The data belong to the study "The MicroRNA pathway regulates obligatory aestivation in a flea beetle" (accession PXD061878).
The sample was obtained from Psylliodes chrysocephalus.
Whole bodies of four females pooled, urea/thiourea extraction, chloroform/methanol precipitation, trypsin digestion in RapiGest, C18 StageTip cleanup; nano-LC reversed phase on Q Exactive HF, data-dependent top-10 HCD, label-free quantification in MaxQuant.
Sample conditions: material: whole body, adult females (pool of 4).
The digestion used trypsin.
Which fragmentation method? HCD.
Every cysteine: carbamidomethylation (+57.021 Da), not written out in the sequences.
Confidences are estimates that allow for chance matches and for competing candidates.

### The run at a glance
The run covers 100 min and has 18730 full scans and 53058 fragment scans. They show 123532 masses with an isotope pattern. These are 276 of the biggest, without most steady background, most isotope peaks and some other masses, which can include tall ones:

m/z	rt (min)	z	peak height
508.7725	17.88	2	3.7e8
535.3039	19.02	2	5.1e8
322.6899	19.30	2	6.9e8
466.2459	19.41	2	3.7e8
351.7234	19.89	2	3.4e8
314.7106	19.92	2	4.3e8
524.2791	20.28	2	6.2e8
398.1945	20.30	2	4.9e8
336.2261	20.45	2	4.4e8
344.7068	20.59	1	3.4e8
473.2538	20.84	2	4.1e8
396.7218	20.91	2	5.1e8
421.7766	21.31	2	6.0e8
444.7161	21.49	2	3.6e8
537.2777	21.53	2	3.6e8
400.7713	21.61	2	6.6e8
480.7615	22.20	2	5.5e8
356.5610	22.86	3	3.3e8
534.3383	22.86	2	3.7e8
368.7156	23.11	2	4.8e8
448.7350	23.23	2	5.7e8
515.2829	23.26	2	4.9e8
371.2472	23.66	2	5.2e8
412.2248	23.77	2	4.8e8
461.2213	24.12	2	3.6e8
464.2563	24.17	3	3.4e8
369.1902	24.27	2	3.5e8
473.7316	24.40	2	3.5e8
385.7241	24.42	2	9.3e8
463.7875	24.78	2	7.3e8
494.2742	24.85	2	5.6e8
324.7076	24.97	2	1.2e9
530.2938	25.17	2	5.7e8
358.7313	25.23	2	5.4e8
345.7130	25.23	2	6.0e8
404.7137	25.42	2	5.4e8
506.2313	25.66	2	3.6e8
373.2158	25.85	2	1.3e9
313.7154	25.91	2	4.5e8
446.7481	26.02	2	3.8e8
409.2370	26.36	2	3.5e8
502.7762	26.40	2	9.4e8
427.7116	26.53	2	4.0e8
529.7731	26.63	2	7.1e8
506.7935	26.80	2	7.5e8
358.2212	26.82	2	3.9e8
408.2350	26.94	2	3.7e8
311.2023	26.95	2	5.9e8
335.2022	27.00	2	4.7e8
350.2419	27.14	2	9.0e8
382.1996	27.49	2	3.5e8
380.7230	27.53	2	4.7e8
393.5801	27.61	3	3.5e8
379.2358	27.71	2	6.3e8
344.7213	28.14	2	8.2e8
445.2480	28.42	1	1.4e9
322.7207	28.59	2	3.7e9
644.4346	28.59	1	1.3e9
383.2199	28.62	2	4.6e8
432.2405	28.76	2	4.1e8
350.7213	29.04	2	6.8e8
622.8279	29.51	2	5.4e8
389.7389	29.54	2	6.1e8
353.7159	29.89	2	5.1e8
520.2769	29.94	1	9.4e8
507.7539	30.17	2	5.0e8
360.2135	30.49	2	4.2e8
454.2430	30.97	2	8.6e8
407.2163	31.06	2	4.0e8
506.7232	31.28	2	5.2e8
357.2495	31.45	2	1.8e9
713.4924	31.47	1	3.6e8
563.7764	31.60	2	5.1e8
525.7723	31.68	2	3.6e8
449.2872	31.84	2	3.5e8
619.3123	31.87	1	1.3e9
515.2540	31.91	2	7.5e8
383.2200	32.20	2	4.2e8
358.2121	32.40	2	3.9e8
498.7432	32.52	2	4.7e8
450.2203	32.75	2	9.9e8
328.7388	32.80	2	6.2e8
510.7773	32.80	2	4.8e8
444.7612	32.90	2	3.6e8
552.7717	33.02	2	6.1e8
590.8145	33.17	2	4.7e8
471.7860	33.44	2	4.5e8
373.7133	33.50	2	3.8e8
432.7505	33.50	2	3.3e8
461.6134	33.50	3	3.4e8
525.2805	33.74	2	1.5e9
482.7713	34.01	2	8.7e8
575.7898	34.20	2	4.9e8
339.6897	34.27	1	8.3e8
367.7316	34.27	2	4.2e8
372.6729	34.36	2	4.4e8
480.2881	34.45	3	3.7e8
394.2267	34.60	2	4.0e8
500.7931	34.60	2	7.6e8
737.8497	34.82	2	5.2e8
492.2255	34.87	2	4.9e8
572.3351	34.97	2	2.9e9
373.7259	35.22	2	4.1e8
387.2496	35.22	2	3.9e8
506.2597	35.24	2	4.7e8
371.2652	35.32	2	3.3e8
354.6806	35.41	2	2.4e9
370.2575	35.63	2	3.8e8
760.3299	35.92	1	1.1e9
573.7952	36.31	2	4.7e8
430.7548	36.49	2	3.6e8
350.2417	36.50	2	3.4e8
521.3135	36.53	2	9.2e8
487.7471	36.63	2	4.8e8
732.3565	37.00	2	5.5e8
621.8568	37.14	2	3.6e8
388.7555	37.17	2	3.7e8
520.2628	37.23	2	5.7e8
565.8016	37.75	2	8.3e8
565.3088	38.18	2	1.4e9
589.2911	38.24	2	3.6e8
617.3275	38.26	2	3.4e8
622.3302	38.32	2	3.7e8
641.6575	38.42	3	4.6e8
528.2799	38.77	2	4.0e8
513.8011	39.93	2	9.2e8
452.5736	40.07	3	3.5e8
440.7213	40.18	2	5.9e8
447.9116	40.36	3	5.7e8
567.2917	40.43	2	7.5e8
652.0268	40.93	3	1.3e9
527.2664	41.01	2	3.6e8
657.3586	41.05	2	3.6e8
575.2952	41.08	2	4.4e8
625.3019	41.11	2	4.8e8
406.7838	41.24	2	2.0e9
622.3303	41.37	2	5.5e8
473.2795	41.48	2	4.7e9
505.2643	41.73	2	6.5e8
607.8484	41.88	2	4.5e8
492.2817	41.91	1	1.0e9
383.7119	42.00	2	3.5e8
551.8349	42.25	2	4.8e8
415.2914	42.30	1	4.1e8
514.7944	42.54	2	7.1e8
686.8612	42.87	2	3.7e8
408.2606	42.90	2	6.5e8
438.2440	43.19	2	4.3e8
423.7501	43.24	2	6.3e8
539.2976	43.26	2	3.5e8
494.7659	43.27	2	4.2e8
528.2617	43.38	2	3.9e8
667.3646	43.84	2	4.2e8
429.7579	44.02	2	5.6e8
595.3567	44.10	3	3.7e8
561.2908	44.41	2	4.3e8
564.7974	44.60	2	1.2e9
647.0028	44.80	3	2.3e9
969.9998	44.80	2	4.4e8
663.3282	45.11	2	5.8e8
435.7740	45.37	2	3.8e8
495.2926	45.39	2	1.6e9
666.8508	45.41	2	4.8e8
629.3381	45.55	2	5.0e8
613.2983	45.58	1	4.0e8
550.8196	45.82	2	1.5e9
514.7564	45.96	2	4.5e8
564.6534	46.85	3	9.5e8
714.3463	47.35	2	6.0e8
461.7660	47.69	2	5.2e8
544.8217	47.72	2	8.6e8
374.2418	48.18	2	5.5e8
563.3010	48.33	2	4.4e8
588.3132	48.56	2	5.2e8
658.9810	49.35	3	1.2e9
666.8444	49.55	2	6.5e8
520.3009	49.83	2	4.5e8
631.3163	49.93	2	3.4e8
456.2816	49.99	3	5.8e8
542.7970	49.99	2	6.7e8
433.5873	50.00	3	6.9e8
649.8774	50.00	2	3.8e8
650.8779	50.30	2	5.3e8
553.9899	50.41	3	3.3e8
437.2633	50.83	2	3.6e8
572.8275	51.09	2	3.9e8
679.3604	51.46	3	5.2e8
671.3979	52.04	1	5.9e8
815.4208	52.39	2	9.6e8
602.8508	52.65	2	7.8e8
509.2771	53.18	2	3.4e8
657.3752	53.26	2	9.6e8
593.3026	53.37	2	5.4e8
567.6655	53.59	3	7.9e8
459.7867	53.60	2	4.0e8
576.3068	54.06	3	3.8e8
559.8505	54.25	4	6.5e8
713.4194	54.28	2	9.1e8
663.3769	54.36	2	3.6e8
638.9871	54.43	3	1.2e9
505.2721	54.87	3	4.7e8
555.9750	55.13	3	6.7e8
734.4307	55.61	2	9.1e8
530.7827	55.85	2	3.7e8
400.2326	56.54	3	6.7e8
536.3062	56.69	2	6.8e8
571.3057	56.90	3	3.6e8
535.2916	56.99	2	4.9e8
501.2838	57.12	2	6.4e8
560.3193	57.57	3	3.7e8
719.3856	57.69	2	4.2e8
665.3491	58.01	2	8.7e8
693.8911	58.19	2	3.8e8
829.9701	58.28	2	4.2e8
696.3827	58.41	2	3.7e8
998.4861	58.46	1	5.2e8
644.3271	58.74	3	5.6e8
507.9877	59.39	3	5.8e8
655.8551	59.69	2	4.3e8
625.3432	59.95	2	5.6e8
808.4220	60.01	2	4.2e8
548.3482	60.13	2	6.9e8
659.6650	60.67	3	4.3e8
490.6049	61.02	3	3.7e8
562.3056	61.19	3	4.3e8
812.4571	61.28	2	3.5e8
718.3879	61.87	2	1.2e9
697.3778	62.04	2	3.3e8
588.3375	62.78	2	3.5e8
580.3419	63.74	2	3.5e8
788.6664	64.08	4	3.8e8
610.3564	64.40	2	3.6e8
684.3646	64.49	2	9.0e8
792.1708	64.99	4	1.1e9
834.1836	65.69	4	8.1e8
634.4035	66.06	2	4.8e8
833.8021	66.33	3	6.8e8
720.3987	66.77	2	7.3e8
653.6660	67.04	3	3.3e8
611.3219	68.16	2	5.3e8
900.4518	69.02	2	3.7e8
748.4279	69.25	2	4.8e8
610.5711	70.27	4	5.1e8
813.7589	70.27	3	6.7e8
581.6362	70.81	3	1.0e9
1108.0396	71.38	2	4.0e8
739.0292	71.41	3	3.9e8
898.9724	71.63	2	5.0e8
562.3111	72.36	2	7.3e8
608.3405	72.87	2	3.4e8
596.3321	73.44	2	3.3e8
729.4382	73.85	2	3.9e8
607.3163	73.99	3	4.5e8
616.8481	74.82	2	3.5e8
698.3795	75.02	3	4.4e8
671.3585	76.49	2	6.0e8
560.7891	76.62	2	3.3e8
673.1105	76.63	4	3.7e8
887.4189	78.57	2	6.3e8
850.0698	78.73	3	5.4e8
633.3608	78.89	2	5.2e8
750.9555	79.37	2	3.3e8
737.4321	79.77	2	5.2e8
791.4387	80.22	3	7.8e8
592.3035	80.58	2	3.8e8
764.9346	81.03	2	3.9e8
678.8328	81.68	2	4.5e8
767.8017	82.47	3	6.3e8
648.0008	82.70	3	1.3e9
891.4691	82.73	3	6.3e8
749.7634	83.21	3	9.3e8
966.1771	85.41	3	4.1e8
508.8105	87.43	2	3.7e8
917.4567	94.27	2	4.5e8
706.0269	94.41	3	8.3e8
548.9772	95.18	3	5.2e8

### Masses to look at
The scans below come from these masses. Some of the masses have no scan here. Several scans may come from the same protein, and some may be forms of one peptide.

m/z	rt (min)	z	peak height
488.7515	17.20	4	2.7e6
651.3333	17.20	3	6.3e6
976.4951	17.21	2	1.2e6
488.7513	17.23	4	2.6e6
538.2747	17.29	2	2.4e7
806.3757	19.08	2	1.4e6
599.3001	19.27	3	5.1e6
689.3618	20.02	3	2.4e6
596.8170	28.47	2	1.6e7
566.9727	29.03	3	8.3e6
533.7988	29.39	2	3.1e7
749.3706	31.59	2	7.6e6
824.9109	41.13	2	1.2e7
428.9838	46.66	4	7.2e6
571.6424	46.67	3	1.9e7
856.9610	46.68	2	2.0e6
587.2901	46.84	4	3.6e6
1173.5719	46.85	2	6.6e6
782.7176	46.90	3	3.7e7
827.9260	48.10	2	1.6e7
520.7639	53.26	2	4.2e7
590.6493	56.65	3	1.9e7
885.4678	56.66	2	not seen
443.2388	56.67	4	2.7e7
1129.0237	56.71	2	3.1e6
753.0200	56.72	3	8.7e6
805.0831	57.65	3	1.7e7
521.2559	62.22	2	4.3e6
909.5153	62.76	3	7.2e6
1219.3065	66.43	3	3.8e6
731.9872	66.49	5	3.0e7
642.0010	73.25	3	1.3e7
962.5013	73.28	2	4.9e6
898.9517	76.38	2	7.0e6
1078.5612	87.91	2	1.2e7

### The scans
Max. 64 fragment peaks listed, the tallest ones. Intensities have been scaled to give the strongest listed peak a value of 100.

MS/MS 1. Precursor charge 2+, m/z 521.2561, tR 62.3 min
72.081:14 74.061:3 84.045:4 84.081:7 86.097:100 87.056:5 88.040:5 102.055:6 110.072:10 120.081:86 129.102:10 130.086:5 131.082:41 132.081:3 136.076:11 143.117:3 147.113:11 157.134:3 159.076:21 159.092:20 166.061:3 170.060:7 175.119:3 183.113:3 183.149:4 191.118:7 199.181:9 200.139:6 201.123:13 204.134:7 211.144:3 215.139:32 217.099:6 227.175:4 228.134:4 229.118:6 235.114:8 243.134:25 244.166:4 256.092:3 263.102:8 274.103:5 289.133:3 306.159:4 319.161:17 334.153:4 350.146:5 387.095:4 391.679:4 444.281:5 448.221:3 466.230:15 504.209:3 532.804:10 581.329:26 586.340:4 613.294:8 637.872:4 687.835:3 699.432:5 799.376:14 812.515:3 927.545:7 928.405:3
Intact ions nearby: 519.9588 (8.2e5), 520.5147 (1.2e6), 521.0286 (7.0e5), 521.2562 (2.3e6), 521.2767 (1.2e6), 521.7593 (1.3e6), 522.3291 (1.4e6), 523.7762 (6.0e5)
Peptide matches:
  IEWFFN[Deamidated]GK (high)
From: Titin (PSYICH_LOCUS13344, A0A9P0D1M7)
Annotation:
* 147.113 = y1
* 204.134 = y2
* 319.161 = y3
* 466.230 = y4
* 613.294 = y5
* 799.376 = y6
* 243.134 = b2
* 129.102 = y1-H2O
* 130.086 = y1-NH3
* 448.221 = y4-H2O
* 391.679 = y6-NH3++
* 215.139 = a2
* 263.102 = int FN[Deamidated]
* 306.159 = int WF-CO
* 334.153 = int WF
* 84.045 = imm(E-H2O)
* 84.081 = imm(K-NH3)
* 86.097 = imm(L/I)
* 102.055 = imm(E)
* 120.081 = imm(F)
* 159.092 = imm(W)

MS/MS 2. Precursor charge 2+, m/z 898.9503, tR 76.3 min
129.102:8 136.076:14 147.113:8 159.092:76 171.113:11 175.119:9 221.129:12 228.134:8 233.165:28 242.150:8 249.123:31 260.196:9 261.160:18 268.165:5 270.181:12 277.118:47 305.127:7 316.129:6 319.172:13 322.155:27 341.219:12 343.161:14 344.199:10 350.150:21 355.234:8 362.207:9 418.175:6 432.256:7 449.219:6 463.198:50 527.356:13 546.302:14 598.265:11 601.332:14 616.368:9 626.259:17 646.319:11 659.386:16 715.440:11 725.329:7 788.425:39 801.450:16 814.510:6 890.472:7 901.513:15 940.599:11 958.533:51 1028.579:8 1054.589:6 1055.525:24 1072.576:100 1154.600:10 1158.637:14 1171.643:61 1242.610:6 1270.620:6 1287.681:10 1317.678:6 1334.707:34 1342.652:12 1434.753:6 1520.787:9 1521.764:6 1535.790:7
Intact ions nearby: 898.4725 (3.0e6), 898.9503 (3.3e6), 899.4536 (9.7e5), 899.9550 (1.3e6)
Peptide matches:
  FEWYVNGIELNLGSR (high)
From: Titin (PSYICH_LOCUS13344, A0A9P0D1M7)
Annotation:
* 175.119 = y1
* 319.172 = y3
* 432.256 = y4
* 546.302 = y5
* 659.386 = y6
* 788.425 = y7
* 901.513 = y8
* 958.533 = y9
* 1072.576 = y10
* 1171.643 = y11
* 1334.707 = y12
* 1520.787 = y13
* 277.118 = b2
* 463.198 = b3
* 626.259 = b4
* 725.329 = b5
* 1317.678 = y12-NH3
* 249.123 = a2
* 598.265 = a4
* 171.113 = int GI
* 228.134 = int LN
* 316.129 = int EW
* 322.155 = int WY-CO
* 341.219 = int LNL
* 350.150 = int WY
* 449.219 = int WYV
* 136.076 = imm(Y)
* 159.092 = imm(W)

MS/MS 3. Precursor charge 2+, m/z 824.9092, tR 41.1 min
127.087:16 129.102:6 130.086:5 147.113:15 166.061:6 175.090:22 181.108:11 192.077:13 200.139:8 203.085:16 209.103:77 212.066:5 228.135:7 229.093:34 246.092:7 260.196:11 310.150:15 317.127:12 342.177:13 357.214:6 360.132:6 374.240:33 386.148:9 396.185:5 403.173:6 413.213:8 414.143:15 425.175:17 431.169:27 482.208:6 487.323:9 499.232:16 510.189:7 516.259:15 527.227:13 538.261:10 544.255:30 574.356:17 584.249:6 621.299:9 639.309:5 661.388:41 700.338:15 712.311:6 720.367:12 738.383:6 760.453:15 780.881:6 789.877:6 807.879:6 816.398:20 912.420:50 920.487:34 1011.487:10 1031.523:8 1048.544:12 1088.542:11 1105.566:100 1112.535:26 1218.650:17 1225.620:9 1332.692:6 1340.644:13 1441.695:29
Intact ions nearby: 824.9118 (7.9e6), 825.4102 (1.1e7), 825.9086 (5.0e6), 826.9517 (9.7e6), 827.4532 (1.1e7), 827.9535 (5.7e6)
Peptide matches:
  AMNNLGQCVSSINLK (high)
From: Titin (PSYICH_LOCUS13344, A0A9P0D1M7)
Annotation:
* 147.113 = y1
* 260.196 = y2
* 374.240 = y3
* 487.323 = y4
* 574.356 = y5
* 661.388 = y6
* 760.453 = y7
* 920.487 = y8
* 1048.544 = y9
* 1105.566 = y10
* 1218.650 = y11
* 1332.692 = y12
* 203.085 = b2
* 317.127 = b3
* 431.169 = b4
* 544.255 = b5
* 129.102 = y1-H2O
* 130.086 = y1-NH3
* 357.214 = y3-NH3
* 1031.523 = y9-NH3
* 516.259 = y9-NH3++
* 1088.542 = y10-NH3
* 780.881 = y14-NH3++
* 414.143 = b4-NH3
* 527.227 = b5-NH3
* 584.249 = b6-NH3
* 712.311 = b7-NH3
* 175.090 = a2
* 403.173 = a4
* 816.398 = prec-NH3++
* 200.139 = int NL-CO
* 228.135 = int NL
* 229.093 = int NN
* 246.092 = int MN
* 342.177 = int NNL
* 360.132 = int MNN
* 413.213 = int NLGQ

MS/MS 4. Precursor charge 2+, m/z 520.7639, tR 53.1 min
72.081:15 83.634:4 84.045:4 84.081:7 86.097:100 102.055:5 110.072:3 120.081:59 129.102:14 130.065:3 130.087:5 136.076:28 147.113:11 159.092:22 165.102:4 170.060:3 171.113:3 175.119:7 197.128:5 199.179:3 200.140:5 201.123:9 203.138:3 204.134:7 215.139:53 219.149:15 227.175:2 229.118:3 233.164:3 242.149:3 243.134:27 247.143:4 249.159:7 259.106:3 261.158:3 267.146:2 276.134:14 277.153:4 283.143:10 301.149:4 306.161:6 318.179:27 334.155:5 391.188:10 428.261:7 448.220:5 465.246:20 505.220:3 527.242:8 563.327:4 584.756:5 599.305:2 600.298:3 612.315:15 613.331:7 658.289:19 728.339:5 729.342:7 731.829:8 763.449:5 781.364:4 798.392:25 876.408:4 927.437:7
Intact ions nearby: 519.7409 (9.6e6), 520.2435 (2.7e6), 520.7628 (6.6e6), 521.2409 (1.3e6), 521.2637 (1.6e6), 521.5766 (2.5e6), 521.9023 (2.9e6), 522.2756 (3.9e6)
Relative to scan 1, this peptide measures about 0.98 Da lighter. Recurring here: that scan's b2, y1 and y2. Moved by the same mass: scan 1's y3 to 318.179, y4 to 465.246, y5 to 612.315, y6 to 798.392.
Peptide matches:
  IEWFFNGK (high)
From: Titin (PSYICH_LOCUS13344, A0A9P0D1M7)
Annotation:
* 147.113 = y1
* 204.134 = y2
* 318.179 = y3
* 465.246 = y4
* 612.315 = y5
* 798.392 = y6
* 927.437 = y7
* 243.134 = b2
* 129.102 = y1-H2O
* 130.087 = y1-NH3
* 301.149 = y3-NH3
* 448.220 = y4-NH3
* 781.364 = y6-NH3
* 391.188 = y6-NH3++
* 876.408 = b7-H2O
* 215.139 = a2
* 306.161 = int WF-CO
* 334.155 = int WF
* 84.045 = imm(E-H2O)
* 84.081 = imm(K-NH3)
* 86.097 = imm(L/I)
* 102.055 = imm(E)
* 120.081 = imm(F)
* 159.092 = imm(W)

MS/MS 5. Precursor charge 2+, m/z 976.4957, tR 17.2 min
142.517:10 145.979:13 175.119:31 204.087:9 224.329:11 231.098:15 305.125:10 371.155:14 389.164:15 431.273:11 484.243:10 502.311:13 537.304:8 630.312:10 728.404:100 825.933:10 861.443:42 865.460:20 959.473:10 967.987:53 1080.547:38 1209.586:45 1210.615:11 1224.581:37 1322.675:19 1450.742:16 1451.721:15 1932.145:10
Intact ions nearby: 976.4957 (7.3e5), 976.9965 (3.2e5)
Peptide matches:
  TEASIQLESQHPEAQKR (high)
From: Titin (PSYICH_LOCUS13344, A0A9P0D1M7)
Annotation:
* 175.119 = y1
* 431.273 = y3
* 502.311 = y4
* 728.404 = y6
* 865.460 = y7
* 1080.547 = y9
* 1209.586 = y10
* 1322.675 = y11
* 1450.742 = y12
* 825.933 = y14++
* 861.443 = y15++
* 231.098 = b2
* 389.164 = b4
* 630.312 = b6
* 959.473 = b9
* 1224.581 = b11
* 371.155 = b4-H2O
* 484.243 = b5-H2O
* 967.987 = prec-NH3++

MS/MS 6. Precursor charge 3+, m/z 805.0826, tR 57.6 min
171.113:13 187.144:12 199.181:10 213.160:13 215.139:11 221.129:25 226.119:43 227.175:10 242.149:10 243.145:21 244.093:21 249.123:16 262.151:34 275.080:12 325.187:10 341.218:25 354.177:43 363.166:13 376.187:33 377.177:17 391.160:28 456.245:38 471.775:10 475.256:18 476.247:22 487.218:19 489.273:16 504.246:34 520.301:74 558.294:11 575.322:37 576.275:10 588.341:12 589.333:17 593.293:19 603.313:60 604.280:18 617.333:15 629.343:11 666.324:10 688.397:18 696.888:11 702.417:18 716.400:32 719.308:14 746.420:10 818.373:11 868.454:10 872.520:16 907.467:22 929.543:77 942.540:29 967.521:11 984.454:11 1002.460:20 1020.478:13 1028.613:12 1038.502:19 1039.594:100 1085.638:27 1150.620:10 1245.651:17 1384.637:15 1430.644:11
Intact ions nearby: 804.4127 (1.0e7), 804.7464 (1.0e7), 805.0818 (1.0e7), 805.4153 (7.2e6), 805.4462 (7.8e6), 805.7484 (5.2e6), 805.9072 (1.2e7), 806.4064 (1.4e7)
Peptide matches:
  VPEMFVDTTPQQPPVFTTHLK with an M+1 precursor (fairly high)
From: Titin (PSYICH_LOCUS13344, A0A9P0D1M7)
Annotation:
* 746.420 = y6
* 942.540 = y8
* 471.775 = y8++
* 1039.594 = y9
* 520.301 = y9++
* 696.888 = y12++
* 604.280 = b5
* 818.373 = b7
* 1020.478 = b9
* 1150.620 = y10-NH3
* 575.322 = y10-H2O++
* 1002.460 = b9-H2O
* 354.177 = int PQQ
* 719.308 = int PEMFVD

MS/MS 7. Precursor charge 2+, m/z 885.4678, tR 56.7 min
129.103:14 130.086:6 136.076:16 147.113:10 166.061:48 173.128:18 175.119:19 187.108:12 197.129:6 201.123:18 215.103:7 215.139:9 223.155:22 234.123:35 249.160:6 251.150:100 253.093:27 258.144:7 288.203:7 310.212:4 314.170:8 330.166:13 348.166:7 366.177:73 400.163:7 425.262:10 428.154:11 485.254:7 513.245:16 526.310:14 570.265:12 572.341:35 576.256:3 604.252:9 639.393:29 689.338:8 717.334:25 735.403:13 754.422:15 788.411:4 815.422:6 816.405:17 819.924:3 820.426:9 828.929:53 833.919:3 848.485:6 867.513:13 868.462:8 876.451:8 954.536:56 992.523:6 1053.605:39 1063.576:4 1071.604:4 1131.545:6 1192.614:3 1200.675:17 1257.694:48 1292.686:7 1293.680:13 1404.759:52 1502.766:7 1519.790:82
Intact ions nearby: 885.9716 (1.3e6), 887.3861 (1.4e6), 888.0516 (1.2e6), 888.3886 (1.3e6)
Peptide matches:
  IHDFGFVSLDITHIR (high)
From: Titin (PSYICH_LOCUS13344, A0A9P0D1M7)
Annotation:
* 175.119 = y1
* 288.203 = y2
* 425.262 = y3
* 526.310 = y4
* 639.393 = y5
* 754.422 = y6
* 867.513 = y7
* 954.536 = y8
* 1053.605 = y9
* 1200.675 = y10
* 1257.694 = y11
* 1404.759 = y12
* 1519.790 = y13
* 828.929 = y14++
* 251.150 = b2
* 366.177 = b3
* 513.245 = b4
* 570.265 = b5
* 717.334 = b6
* 816.405 = b7
* 1131.545 = b10
* 1502.766 = y13-NH3
* 819.924 = y14-H2O++
* 348.166 = b3-H2O
* 223.155 = a2
* 485.254 = a4
* 689.338 = a6
* 788.411 = a7
* 173.128 = int SL-CO
* 187.108 = int VS
* 197.129 = int IT-H2O
* 201.123 = int SL
* 215.139 = int IT
* 253.093 = int HD
* 330.166 = int DIT
* 400.163 = int HDF

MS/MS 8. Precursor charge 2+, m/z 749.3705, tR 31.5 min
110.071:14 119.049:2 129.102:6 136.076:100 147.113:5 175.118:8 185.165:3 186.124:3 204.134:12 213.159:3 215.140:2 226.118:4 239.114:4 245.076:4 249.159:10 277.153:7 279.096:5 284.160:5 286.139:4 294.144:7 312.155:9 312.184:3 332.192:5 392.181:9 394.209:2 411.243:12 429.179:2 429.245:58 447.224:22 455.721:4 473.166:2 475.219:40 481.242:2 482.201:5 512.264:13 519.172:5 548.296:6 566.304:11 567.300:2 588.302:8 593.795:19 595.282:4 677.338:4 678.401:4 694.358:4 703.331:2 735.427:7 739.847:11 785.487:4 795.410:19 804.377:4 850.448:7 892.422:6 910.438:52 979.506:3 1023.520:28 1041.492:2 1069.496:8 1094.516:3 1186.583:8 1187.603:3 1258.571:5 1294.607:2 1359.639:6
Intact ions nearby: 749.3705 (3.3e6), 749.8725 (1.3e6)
Peptide matches:
  [Gln->pyro-Glu]-QSIYLDTQHPQGK (high)
From: Titin (PSYICH_LOCUS13344, A0A9P0D1M7)
Annotation:
* 147.113 = y1
* 204.134 = y2
* 332.192 = y3
* 429.245 = y4
* 566.304 = y5
* 694.358 = y6
* 795.410 = y7
* 910.438 = y8
* 455.721 = y8++
* 1023.520 = y9
* 512.264 = y9++
* 1186.583 = y10
* 593.795 = y10++
* 312.155 = b3
* 475.219 = b4
* 588.302 = b5
* 703.331 = b6
* 804.377 = b7
* 1069.496 = b9
* 1294.607 = b11
* 129.102 = y1-H2O
* 186.124 = y2-H2O
* 677.338 = y6-NH3
* 892.422 = y8-H2O
* 294.144 = b3-H2O
* 284.160 = a3
* 447.224 = a4
* 1041.492 = a9
* 226.118 = int PQ
* 249.159 = int IY-CO
* 277.153 = int IY
* 392.181 = int YLD
* 482.201 = int DTQH
* 110.071 = imm(H)
* 136.076 = imm(Y)

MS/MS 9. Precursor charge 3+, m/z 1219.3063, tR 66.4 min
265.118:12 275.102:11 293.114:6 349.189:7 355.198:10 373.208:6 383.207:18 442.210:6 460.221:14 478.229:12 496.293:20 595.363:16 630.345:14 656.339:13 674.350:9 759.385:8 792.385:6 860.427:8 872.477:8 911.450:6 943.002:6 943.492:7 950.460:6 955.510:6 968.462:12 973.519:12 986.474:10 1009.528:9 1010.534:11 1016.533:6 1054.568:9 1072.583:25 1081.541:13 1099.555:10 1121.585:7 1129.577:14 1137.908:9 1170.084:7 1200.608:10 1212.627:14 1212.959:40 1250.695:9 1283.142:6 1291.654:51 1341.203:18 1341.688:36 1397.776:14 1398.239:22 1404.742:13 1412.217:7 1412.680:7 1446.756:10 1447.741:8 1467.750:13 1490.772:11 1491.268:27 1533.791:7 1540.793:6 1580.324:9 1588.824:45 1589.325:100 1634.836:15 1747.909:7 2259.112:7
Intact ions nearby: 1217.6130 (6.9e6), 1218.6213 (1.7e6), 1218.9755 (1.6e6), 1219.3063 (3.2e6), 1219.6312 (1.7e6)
Peptide matches:
  EYGKPVWIVPLNPEFHLTEGQPLHLEGTVEPK with an M+2 precursor (fairly high)
From: Titin (PSYICH_LOCUS13344, A0A9P0D1M7)
Annotation:
* 373.208 = y3
* 630.345 = y6
* 759.385 = y7
* 872.477 = y8
* 1009.528 = y9
* 1404.742 = y13
* 1533.791 = y14
* 1634.836 = y15
* 1747.909 = y16
* 943.002 = y17++
* 1016.533 = y18++
* 1129.577 = y20++
* 1291.654 = y23++
* 1341.203 = y24++
* 1490.772 = y26++
* 1588.824 = y28++
* 293.114 = b2
* 478.229 = b4
* 674.350 = b6
* 860.427 = b7
* 973.519 = b8
* 1072.583 = b9
* 1010.534 = b17++
* 355.198 = y3-H2O
* 1283.142 = y23-NH3++
* 1580.324 = y28-NH3++
* 275.102 = b2-H2O
* 460.221 = b4-H2O
* 656.339 = b6-H2O
* 955.510 = b8-H2O
* 1054.568 = b9-H2O
* 265.118 = a2
* 1212.627 = prec-H2O+++
* 1212.959 = prec-NH3+++
* 349.189 = int YGK
* 383.207 = int PVW
* 496.293 = int PVWI
* 595.363 = int PVWIV
* 1491.268 = y26++ isotope
* 1589.325 = y28++ isotope

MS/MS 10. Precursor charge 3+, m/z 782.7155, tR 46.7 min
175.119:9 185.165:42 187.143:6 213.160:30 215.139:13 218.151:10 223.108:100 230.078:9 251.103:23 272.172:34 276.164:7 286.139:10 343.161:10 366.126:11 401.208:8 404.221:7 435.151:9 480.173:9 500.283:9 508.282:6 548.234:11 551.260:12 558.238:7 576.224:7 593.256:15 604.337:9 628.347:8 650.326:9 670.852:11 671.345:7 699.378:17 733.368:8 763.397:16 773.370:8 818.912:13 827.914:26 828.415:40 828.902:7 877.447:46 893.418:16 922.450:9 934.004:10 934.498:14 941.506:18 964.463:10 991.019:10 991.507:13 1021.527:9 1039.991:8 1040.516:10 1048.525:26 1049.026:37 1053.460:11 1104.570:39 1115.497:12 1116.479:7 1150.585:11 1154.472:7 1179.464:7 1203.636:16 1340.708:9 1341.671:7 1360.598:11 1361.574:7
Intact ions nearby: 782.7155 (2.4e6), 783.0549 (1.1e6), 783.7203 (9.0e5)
Peptide matches:
  SYDNLVEGQHVYLEAQVEPR (high)
From: Titin (PSYICH_LOCUS13344, A0A9P0D1M7)
Annotation:
* 175.119 = y1
* 272.172 = y2
* 500.283 = y4
* 628.347 = y5
* 699.378 = y6
* 828.415 = y7
* 941.506 = y8
* 1104.570 = y9
* 1203.636 = y10
* 1340.708 = y11
* 670.852 = y11++
* 763.397 = y13++
* 827.914 = y14++
* 877.447 = y15++
* 991.019 = y17++
* 1048.525 = y18++
* 251.103 = b2
* 366.126 = b3
* 480.173 = b4
* 593.256 = b5
* 818.912 = y14-H2O++
* 964.463 = b17-H2O++
* 223.108 = a2
* 185.165 = int LV-CO
* 213.160 = int LV
* 230.078 = int DN
* 286.139 = int VEG
* 343.161 = int DNL
* 1049.026 = y18++ isotope

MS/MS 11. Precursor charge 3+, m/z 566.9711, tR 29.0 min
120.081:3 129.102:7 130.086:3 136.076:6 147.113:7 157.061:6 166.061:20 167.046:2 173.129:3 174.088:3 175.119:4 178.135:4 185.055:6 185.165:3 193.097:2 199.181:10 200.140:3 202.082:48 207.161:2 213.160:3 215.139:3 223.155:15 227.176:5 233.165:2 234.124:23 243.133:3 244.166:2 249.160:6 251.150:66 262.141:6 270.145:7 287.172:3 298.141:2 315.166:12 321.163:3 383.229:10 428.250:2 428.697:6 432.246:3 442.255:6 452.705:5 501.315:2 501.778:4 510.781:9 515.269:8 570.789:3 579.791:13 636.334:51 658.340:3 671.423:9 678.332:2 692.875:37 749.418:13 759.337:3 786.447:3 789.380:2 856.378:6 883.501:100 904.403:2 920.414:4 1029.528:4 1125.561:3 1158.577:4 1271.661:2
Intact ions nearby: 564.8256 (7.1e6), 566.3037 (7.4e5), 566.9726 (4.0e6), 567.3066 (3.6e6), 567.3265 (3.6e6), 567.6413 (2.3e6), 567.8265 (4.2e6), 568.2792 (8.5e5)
Peptide matches:
  SNIILESQRPEGLDK (high)
From: Titin (PSYICH_LOCUS13344, A0A9P0D1M7)
Annotation:
* 147.113 = y1
* 262.141 = y2
* 432.246 = y4
* 658.340 = y6
* 1029.528 = y9
* 515.269 = y9++
* 1158.577 = y10
* 579.791 = y10++
* 1271.661 = y11
* 636.334 = y11++
* 692.875 = y12++
* 749.418 = y13++
* 202.082 = b2
* 315.166 = b3
* 428.250 = b4
* 129.102 = y1-H2O
* 130.086 = y1-NH3
* 321.163 = y6-NH3++
* 570.789 = y10-H2O++
* 185.055 = b2-NH3
* 298.141 = b3-NH3
* 174.088 = a2
* 287.172 = a3

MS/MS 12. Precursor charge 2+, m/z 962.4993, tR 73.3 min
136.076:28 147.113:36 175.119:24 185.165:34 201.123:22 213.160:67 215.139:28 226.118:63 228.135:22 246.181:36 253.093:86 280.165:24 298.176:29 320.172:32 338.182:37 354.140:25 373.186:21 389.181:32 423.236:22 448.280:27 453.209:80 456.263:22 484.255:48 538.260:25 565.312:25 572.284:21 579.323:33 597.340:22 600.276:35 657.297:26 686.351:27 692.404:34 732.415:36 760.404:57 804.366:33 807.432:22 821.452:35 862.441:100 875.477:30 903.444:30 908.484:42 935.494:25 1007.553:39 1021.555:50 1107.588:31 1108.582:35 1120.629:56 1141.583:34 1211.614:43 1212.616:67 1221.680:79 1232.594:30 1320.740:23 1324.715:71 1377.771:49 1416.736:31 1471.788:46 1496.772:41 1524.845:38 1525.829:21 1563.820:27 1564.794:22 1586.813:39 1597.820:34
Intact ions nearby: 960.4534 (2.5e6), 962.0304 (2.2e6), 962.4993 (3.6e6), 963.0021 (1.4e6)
Peptide matches:
  VTHDFGFVTLDIMSTIK (high)
From: Titin (PSYICH_LOCUS13344, A0A9P0D1M7)
Annotation:
* 147.113 = y1
* 448.280 = y4
* 579.323 = y5
* 692.404 = y6
* 807.432 = y7
* 1021.555 = y9
* 1120.629 = y10
* 1324.715 = y12
* 1471.788 = y13
* 1586.813 = y14
* 862.441 = y15++
* 201.123 = b2
* 338.182 = b3
* 453.209 = b4
* 600.276 = b5
* 657.297 = b6
* 804.366 = b7
* 903.444 = b8
* 1232.594 = b11
* 320.172 = b3-H2O
* 572.284 = a5
* 354.140 = int THD

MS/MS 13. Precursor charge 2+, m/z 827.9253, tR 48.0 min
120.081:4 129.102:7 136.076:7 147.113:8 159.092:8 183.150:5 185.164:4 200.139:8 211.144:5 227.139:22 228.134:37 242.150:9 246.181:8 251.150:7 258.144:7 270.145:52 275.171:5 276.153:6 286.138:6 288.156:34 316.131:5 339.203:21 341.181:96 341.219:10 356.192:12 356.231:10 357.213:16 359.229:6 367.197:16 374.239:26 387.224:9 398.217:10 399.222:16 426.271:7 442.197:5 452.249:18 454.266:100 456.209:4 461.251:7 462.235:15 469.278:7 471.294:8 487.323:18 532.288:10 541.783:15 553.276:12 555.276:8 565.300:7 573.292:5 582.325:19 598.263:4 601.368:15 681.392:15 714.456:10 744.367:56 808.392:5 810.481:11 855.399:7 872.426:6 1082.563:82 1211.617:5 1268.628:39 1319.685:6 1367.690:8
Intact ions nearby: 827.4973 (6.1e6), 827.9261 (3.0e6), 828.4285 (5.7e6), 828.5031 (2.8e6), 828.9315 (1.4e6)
Peptide matches:
  SSIVGEPLQPDAWQK (high)
From: Titin (PSYICH_LOCUS13344, A0A9P0D1M7)
Annotation:
* 147.113 = y1
* 275.171 = y2
* 461.251 = y3
* 532.288 = y4
* 744.367 = y6
* 872.426 = y7
* 1082.563 = y9
* 541.783 = y9++
* 1211.617 = y10
* 1268.628 = y11
* 1367.690 = y12
* 288.156 = b3
* 387.224 = b4
* 573.292 = b6
* 129.102 = y1-H2O
* 258.144 = y2-NH3
* 855.399 = y7-NH3
* 270.145 = b3-H2O
* 555.276 = b6-H2O
* 359.229 = a4
* 286.138 = int VGE
* 339.203 = int PLQ
* 357.213 = int SIVG
* 399.222 = int IVGE
* 598.263 = int PDAWQ
* 159.092 = imm(W)

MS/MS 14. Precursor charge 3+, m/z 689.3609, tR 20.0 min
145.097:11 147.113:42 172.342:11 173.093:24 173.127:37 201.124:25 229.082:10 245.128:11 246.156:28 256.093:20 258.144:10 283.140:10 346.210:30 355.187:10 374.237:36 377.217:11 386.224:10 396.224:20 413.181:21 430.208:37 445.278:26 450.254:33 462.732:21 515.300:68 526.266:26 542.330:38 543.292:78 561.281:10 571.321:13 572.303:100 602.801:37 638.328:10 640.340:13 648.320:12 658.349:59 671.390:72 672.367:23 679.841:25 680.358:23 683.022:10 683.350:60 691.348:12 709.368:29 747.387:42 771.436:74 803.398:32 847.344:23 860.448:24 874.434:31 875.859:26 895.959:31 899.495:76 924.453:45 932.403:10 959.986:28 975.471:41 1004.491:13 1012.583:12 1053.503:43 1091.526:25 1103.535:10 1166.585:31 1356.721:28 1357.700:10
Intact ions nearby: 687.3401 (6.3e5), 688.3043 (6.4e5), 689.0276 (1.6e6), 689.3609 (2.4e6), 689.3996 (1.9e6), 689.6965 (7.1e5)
Peptide matches:
  IRTEASIQLESQHPEAQK with an M+1 precursor (high)
From: Titin (PSYICH_LOCUS13344, A0A9P0D1M7)
Annotation:
* 147.113 = y1
* 346.210 = y3
* 572.303 = y5
* 709.368 = y6
* 355.187 = y6++
* 924.453 = y8
* 462.732 = y8++
* 1053.503 = y9
* 1166.585 = y10
* 571.321 = b5
* 658.349 = b6
* 771.436 = b7
* 386.224 = b7++
* 899.495 = b8
* 450.254 = b8++
* 1012.583 = b9
* 1356.721 = b12
* 747.387 = b13++
* 860.448 = b15++
* 895.959 = b16++
* 959.986 = b17++
* 258.144 = y2-NH3
* 691.348 = y6-H2O
* 640.340 = b6-H2O
* 377.217 = b7-H2O++
* 683.022 = prec-H2O+++
* 683.350 = prec-NH3+++
* 173.127 = int SI-CO
* 201.124 = int SI

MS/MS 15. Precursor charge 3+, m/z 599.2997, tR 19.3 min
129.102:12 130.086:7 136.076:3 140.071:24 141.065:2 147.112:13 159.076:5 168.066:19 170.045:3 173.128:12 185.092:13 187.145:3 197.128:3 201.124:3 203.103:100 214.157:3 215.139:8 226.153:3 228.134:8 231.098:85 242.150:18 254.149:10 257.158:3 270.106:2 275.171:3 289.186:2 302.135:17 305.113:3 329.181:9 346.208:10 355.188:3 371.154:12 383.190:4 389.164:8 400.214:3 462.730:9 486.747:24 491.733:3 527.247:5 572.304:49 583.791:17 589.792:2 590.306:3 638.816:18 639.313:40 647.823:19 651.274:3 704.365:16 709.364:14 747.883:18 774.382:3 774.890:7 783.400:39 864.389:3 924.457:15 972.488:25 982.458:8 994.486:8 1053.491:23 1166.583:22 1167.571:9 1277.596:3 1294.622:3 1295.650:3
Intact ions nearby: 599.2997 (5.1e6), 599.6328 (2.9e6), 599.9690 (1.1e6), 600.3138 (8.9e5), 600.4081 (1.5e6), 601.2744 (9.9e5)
Compared with scan 5, the neutral mass is about 156.10 Da lighter. Recurring here: that scan's b2 and b4. Shifted by that mass: that scan's y3 to 275.171 (y2 here), y4 to 346.208 (y3 here), y6 to 572.304 (y5 here), y7 to 709.364 (y6 here), y9 to 924.457 (y8 here).
Peptide matches:
  TEASIQLESQHPEAQK (high)
From: Titin (PSYICH_LOCUS13344, A0A9P0D1M7)
Annotation:
* 147.112 = y1
* 275.171 = y2
* 346.208 = y3
* 572.304 = y5
* 709.364 = y6
* 355.188 = y6++
* 924.457 = y8
* 462.730 = y8++
* 1053.491 = y9
* 527.247 = y9++
* 1166.583 = y10
* 583.791 = y10++
* 1294.622 = y11
* 647.823 = y11++
* 704.365 = y12++
* 747.883 = y13++
* 783.400 = y14++
* 231.098 = b2
* 302.135 = b3
* 389.164 = b4
* 129.102 = y1-H2O
* 130.086 = y1-NH3
* 329.181 = y3-NH3
* 1277.596 = y11-NH3
* 638.816 = y11-H2O++
* 639.313 = y11-NH3++
* 774.382 = y14-H2O++
* 774.890 = y14-NH3++
* 371.154 = b4-H2O
* 203.103 = a2
* 141.065 = int AS-H2O
* 159.076 = int AS
* 173.128 = int SI-CO
* 201.124 = int SI
* 214.157 = int IQ-CO
* 242.150 = int IQ

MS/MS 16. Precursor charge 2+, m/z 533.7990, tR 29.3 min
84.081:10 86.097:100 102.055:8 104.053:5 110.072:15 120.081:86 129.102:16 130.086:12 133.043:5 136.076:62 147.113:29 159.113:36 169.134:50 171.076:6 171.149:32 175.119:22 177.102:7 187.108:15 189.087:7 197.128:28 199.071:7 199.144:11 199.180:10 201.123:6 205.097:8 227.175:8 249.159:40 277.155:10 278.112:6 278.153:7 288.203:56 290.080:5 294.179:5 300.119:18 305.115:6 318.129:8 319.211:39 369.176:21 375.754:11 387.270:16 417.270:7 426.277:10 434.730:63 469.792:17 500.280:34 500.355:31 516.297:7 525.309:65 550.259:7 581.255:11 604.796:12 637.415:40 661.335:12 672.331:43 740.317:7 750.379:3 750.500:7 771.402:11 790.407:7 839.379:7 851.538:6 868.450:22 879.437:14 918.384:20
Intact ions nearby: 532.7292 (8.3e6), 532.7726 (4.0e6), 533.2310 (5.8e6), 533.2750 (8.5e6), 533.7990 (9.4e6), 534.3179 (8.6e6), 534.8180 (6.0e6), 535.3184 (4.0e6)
Peptide matches:
  VVPVGDPDLR (fairly high)
From: Titin (PSYICH_LOCUS13344, A0A9P0D1M7)
Annotation:
* 175.119 = y1
* 288.203 = y2
* 500.280 = y4
* 672.331 = y6
* 771.402 = y7
* 868.450 = y8
* 434.730 = y8++
* 199.144 = b2
* 171.149 = a2
* 369.176 = int PVGD
* 581.255 = int PVGDPD
* 86.097 = imm(L/I)

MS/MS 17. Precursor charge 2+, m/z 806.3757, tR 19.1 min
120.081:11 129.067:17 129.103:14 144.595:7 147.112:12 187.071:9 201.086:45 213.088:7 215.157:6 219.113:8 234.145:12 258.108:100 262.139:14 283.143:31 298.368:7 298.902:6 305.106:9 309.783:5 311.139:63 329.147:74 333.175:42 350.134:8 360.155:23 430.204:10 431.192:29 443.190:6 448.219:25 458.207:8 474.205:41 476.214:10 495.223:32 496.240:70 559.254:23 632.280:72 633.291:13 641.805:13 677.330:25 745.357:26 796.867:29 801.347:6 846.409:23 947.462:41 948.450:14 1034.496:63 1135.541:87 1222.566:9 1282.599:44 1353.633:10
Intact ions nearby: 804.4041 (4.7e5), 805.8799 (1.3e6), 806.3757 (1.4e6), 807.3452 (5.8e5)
Peptide matches:
  AGEAFTSTTIHCTSK with an M+1 precursor (high)
From: Titin (PSYICH_LOCUS13344, A0A9P0D1M7)
Annotation:
* 147.112 = y1
* 234.145 = y2
* 495.223 = y4
* 632.280 = y5
* 745.357 = y6
* 846.409 = y7
* 947.462 = y8
* 1034.496 = y9
* 1135.541 = y10
* 1282.599 = y11
* 641.805 = y11++
* 1353.633 = y12
* 677.330 = y12++
* 129.067 = b2
* 258.108 = b3
* 329.147 = b4
* 476.214 = b5
* 129.103 = y1-H2O
* 633.291 = y11-NH3++
* 311.139 = b4-H2O
* 458.207 = b5-H2O
* 559.254 = b6-H2O
* 448.219 = a5
* 796.867 = prec-H2O++
* 187.071 = int GE
* 201.086 = int EA
* 219.113 = int AF
* 120.081 = imm(F)

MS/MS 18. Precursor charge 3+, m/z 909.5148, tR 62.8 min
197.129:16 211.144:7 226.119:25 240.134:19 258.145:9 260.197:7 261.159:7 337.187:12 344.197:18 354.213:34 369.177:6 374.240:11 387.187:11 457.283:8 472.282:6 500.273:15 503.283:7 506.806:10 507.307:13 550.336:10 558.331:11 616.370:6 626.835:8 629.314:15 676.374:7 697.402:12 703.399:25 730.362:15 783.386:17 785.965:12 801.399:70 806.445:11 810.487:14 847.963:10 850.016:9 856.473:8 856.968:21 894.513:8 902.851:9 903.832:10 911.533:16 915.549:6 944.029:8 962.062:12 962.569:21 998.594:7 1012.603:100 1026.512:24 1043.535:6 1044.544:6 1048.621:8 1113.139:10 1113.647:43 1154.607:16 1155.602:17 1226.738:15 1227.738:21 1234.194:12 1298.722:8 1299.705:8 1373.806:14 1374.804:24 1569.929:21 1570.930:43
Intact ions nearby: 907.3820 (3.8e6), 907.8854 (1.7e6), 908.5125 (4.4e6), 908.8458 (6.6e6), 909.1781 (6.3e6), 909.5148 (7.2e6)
Peptide matches:
  KEEIETAPQKPVFLTPLVSLENLK with an M+3 precursor (fairly high)
  KEEIETAPQ[Deamidated]KPVFLTPLVSLENLK with an M+2 precursor (very low)
From: Titin (PSYICH_LOCUS13344, A0A9P0D1M7)
Annotation, assuming the first:
* 260.197 = y2
* 374.240 = y3
* 503.283 = y4
* 616.370 = y5
* 703.399 = y6
* 915.549 = y8
* 1012.603 = y9
* 506.806 = y9++
* 1113.647 = y10
* 1226.738 = y11
* 1373.806 = y12
* 1569.929 = y14
* 962.062 = y17++
* 258.145 = b2
* 387.187 = b3
* 500.273 = b4
* 629.314 = b5
* 730.362 = b6
* 801.399 = b7
* 1026.512 = b9
* 1154.607 = b10
* 856.473 = b15++
* 240.134 = b2-H2O
* 369.177 = b3-H2O
* 783.386 = b7-H2O
* 847.963 = b15-NH3++
* 197.129 = int PV
* 211.144 = int PL
* 226.119 = int PQ
* 261.159 = int FL
* 344.197 = int PVF
* 354.213 = int PQK
* 457.283 = int PVFL
* 550.336 = int PQKPV
* 558.331 = int PVFLT
* 697.402 = int PQKPVF
* 507.307 = y9++ isotope
* 856.968 = b15++ isotope
* 962.569 = y17++ isotope
* 1155.602 = b10 isotope
* 1227.738 = y11 isotope
* 1374.804 = y12 isotope
* 1570.930 = y14 isotope

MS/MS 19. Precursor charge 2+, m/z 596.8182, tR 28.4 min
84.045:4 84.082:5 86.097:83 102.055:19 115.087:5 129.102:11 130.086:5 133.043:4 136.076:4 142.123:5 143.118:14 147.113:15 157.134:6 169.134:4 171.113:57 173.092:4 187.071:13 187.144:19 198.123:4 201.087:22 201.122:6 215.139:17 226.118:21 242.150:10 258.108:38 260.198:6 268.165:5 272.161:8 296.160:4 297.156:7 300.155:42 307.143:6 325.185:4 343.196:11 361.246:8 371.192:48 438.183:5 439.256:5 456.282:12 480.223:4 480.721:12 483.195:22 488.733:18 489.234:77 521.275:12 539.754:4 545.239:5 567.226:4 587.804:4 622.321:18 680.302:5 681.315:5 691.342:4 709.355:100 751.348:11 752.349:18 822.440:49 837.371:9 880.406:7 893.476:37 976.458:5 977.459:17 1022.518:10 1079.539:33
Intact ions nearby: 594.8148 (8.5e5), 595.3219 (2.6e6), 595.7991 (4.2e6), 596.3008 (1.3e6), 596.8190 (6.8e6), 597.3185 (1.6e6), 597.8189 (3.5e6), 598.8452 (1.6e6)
Peptide matches:
  LGEAISTCTLK (high)
From: Titin (PSYICH_LOCUS13344, A0A9P0D1M7)
Annotation:
* 147.113 = y1
* 260.198 = y2
* 361.246 = y3
* 521.275 = y4
* 622.321 = y5
* 709.355 = y6
* 822.440 = y7
* 893.476 = y8
* 1022.518 = y9
* 1079.539 = y10
* 171.113 = b2
* 300.155 = b3
* 371.192 = b4
* 129.102 = y1-H2O
* 130.086 = y1-NH3
* 691.342 = y6-H2O
* 143.118 = a2
* 272.161 = a3
* 343.196 = a4
* 587.804 = prec-H2O++
* 173.092 = int EA-CO
* 187.071 = int GE
* 201.087 = int EA
* 201.122 = int IS
* 258.108 = int GEA
* 84.045 = imm(E-H2O)
* 84.082 = imm(K-NH3)
* 86.097 = imm(L/I)
* 102.055 = imm(E)
* 133.043 = imm(C(cam))
Likely also present: LTPQAIEMCK [z=2] - b2 215.139, y2 307.143, y3 438.183, y4 567.226, y6 751.348, y8 976.458

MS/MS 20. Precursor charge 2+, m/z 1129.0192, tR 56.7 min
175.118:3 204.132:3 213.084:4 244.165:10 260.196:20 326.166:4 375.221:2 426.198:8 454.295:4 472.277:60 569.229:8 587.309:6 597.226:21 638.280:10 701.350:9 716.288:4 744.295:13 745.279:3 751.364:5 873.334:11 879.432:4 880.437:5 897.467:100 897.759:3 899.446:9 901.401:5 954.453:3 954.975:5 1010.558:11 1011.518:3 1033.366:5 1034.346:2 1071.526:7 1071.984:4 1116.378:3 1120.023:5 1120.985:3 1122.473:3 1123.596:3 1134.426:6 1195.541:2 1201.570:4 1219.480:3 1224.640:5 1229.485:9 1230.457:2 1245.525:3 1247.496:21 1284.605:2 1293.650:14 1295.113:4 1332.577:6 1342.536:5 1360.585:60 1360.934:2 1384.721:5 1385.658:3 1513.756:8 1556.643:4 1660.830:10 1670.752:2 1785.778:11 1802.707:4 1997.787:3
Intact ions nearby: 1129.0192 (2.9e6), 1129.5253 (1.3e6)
Peptide matches:
  DGESAHFECTLIPVNDPDLK (fairly high)
From: Titin (PSYICH_LOCUS13344, A0A9P0D1M7)
Annotation:
* 260.196 = y2
* 375.221 = y3
* 472.277 = y4
* 587.309 = y5
* 701.350 = y6
* 897.467 = y8
* 1010.558 = y9
* 1384.721 = y12
* 1513.756 = y13
* 1660.830 = y14
* 899.446 = y15++
* 1071.526 = y19++
* 597.226 = b6
* 744.295 = b7
* 873.334 = b8
* 1033.366 = b9
* 1134.426 = b10
* 1247.496 = b11
* 1360.585 = b12
* 1670.752 = b15
* 1785.778 = b16
* 880.437 = y8-NH3
* 1229.485 = b11-H2O
* 569.229 = a6
* 1120.023 = prec-H2O++
* 426.198 = int PVND
* 638.280 = int PVNDPD

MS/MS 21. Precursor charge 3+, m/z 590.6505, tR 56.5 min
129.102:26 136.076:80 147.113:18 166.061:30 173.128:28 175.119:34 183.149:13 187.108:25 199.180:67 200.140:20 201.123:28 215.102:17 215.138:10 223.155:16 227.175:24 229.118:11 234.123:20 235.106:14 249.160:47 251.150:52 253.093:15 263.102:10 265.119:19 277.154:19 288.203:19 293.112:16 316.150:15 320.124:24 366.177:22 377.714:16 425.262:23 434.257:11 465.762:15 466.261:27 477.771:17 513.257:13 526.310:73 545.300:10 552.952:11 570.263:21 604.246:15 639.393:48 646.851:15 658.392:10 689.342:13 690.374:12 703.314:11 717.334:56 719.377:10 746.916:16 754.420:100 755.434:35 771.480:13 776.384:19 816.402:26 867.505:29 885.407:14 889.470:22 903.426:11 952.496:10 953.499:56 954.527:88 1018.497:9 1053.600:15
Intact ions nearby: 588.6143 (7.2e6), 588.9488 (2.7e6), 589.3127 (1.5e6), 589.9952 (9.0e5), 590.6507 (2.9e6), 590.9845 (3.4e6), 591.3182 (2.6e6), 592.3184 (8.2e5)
Same neutral mass as scan 7, in a different charge state and at about the same time. Shared peaks include that scan's y1, y2, y3, y4, y5, y6, y7 and y9.
Peptide matches:
  IHDFGFVSLDITHIR (high)
From: Titin (PSYICH_LOCUS13344, A0A9P0D1M7)
Annotation:
* 175.119 = y1
* 288.203 = y2
* 425.262 = y3
* 526.310 = y4
* 639.393 = y5
* 754.420 = y6
* 377.714 = y6++
* 867.505 = y7
* 434.257 = y7++
* 477.771 = y8++
* 1053.600 = y9
* 552.952 = y14+++
* 251.150 = b2
* 366.177 = b3
* 570.263 = b5
* 717.334 = b6
* 816.402 = b7
* 223.155 = a2
* 689.342 = a6
* 173.128 = int SL-CO
* 187.108 = int VS
* 201.123 = int SL
* 215.138 = int IT
* 229.118 = int LD
* 235.106 = int DF-CO
* 253.093 = int HD
* 263.102 = int DF
* 316.150 = int SLD
* 320.124 = int DFG

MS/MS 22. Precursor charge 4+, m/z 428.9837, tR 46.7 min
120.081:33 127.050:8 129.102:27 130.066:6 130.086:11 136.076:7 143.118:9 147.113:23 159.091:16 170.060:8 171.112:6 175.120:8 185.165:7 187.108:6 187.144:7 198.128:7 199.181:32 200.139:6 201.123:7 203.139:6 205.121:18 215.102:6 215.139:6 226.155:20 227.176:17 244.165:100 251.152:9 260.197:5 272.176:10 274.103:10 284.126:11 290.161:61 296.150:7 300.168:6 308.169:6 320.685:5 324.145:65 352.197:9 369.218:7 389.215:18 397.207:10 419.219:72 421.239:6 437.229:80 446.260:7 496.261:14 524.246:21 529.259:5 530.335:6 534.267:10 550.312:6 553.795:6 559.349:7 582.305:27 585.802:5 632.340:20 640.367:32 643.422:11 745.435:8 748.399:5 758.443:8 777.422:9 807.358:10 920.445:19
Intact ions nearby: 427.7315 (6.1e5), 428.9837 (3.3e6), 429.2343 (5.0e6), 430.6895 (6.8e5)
Peptide matches:
  HWLLGDTLHPDAIPK (high)
From: Titin (PSYICH_LOCUS13344, A0A9P0D1M7)
Annotation:
* 147.113 = y1
* 244.165 = y2
* 640.367 = y6
* 320.685 = y6++
* 777.422 = y7
* 389.215 = y7++
* 553.795 = y10++
* 582.305 = y11++
* 324.145 = b2
* 437.229 = b3
* 550.312 = b4
* 585.802 = b10++
* 129.102 = y1-H2O
* 130.086 = y1-NH3
* 226.155 = y2-H2O
* 419.219 = b3-H2O
* 296.150 = a2
* 143.118 = int LG-CO
* 171.112 = int LG
* 187.144 = int TL-CO
* 199.181 = int LL-CO
* 215.139 = int TL
* 227.176 = int LL
* 251.152 = int LH
* 272.176 = int WL-CO
* 274.103 = int GDT
* 284.126 = int PDA
* 300.168 = int WL
* 352.197 = int TLH
* 397.207 = int PDAI
* 159.091 = imm(W)

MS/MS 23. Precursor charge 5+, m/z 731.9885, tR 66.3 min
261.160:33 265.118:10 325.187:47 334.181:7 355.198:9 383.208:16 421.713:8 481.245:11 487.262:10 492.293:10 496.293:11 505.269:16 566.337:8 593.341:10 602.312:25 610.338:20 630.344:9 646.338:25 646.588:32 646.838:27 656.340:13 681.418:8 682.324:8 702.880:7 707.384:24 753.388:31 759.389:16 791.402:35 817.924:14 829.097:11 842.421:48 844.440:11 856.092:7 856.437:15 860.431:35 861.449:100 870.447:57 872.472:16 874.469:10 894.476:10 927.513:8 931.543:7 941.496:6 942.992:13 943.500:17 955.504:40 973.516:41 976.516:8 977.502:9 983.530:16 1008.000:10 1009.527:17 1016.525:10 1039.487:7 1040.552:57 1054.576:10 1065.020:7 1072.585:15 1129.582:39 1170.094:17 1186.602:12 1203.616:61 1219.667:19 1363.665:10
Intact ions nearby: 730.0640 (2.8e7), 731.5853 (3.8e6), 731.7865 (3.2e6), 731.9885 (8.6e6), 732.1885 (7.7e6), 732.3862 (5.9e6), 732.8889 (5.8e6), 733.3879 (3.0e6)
Peptide matches:
  EYGKPVWIVPLNPEFHLTEGQPLHLEGTVEPK with an M+2 precursor (high)
From: Titin (PSYICH_LOCUS13344, A0A9P0D1M7)
Annotation:
* 630.344 = y6
* 759.389 = y7
* 872.472 = y8
* 1009.527 = y9
* 505.269 = y9++
* 1219.667 = y11
* 610.338 = y11++
* 702.880 = y13++
* 817.924 = y15++
* 874.469 = y16++
* 942.992 = y17++
* 1016.525 = y18++
* 1129.582 = y20++
* 753.388 = y20+++
* 1186.602 = y21++
* 791.402 = y21+++
* 829.097 = y22+++
* 861.449 = y23+++
* 894.476 = y24+++
* 860.431 = b7
* 973.516 = b8
* 487.262 = b8++
* 1072.585 = b9
* 355.198 = y3-H2O
* 656.340 = b6-H2O
* 842.421 = b7-H2O
* 421.713 = b7-H2O++
* 955.504 = b8-H2O
* 1054.576 = b9-H2O
* 265.118 = a2
* 325.187 = int PLN
* 383.208 = int PVW
* 481.245 = int HLTE
* 496.293 = int PVWI
* 943.500 = y17++ isotope

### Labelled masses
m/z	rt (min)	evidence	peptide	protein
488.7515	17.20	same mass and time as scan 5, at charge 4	TEASIQLESQHPEAQKR	Titin (A0A9P0D1M7)
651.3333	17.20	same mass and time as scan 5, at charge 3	TEASIQLESQHPEAQKR	Titin (A0A9P0D1M7)
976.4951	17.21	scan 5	TEASIQLESQHPEAQKR	Titin (A0A9P0D1M7)
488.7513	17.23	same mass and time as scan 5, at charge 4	TEASIQLESQHPEAQKR	Titin (A0A9P0D1M7)
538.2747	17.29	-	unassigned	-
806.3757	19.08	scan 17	AGEAFTSTTIHCTSK with an M+1 precursor	Titin (A0A9P0D1M7)
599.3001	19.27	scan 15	TEASIQLESQHPEAQK	Titin (A0A9P0D1M7)
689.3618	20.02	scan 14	IRTEASIQLESQHPEAQK with an M+1 precursor	Titin (A0A9P0D1M7)
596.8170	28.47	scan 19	LGEAISTCTLK	Titin (A0A9P0D1M7)
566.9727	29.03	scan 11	SNIILESQRPEGLDK	Titin (A0A9P0D1M7)
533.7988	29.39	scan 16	VVPVGDPDLR	Titin (A0A9P0D1M7)
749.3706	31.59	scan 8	[Gln->pyro-Glu]-QSIYLDTQHPQGK	Titin (A0A9P0D1M7)
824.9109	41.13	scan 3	AMNNLGQCVSSINLK	Titin (A0A9P0D1M7)
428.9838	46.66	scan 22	HWLLGDTLHPDAIPK	Titin (A0A9P0D1M7)
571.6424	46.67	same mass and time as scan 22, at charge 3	HWLLGDTLHPDAIPK	Titin (A0A9P0D1M7)
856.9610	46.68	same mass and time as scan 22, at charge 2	HWLLGDTLHPDAIPK	Titin (A0A9P0D1M7)
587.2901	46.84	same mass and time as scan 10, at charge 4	SYDNLVEGQHVYLEAQVEPR	Titin (A0A9P0D1M7)
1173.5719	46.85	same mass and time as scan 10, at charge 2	SYDNLVEGQHVYLEAQVEPR	Titin (A0A9P0D1M7)
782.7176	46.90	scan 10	SYDNLVEGQHVYLEAQVEPR	Titin (A0A9P0D1M7)
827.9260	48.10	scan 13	SSIVGEPLQPDAWQK	Titin (A0A9P0D1M7)
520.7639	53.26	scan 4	IEWFFNGK	Titin (A0A9P0D1M7)
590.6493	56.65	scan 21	IHDFGFVSLDITHIR	Titin (A0A9P0D1M7)
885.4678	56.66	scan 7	IHDFGFVSLDITHIR	Titin (A0A9P0D1M7)
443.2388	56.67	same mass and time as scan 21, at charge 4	IHDFGFVSLDITHIR	Titin (A0A9P0D1M7)
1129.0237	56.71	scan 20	DGESAHFECTLIPVNDPDLK	Titin (A0A9P0D1M7)
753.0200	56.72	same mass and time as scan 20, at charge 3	DGESAHFECTLIPVNDPDLK	Titin (A0A9P0D1M7)
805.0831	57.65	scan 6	VPEMFVDTTPQQPPVFTTHLK with an M+1 precursor	Titin (A0A9P0D1M7)
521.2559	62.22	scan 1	IEWFFN[Deamidated]GK	Titin (A0A9P0D1M7)
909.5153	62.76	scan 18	KEEIETAPQKPVFLTPLVSLENLK with an M+3 precursor	Titin (A0A9P0D1M7)
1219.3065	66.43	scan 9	EYGKPVWIVPLNPEFHLTEGQPLHLEGTVEPK with an M+2 precursor	Titin (A0A9P0D1M7)
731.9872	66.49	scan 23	EYGKPVWIVPLNPEFHLTEGQPLHLEGTVEPK with an M+2 precursor	Titin (A0A9P0D1M7)
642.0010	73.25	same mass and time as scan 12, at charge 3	VTHDFGFVTLDIMSTIK	Titin (A0A9P0D1M7)
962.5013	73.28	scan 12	VTHDFGFVTLDIMSTIK	Titin (A0A9P0D1M7)
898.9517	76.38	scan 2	FEWYVNGIELNLGSR	Titin (A0A9P0D1M7)
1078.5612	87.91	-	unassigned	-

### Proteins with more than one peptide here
- Scans 1, 2, 3, 4, 5, 6, 7, 8, 9, 10, 11, 12, 13, 14, 15, 16, 17, 18, 19, 20, 21, 22 and 23: 20 peptides of Titin (PSYICH_LOCUS13344, A0A9P0D1M7). These scans cover residues 2060-2083, 2280-2294, 2299-2313, 2389-2403, 2429-2447, 2493-2517, 2520-2536, 2565-2579, 2590-2630, 2684-2694, 2699-2713, 2830-2842, 2869-2900, 2907-2914, 2954-2968 and 3125-3144 of its 4818 residues.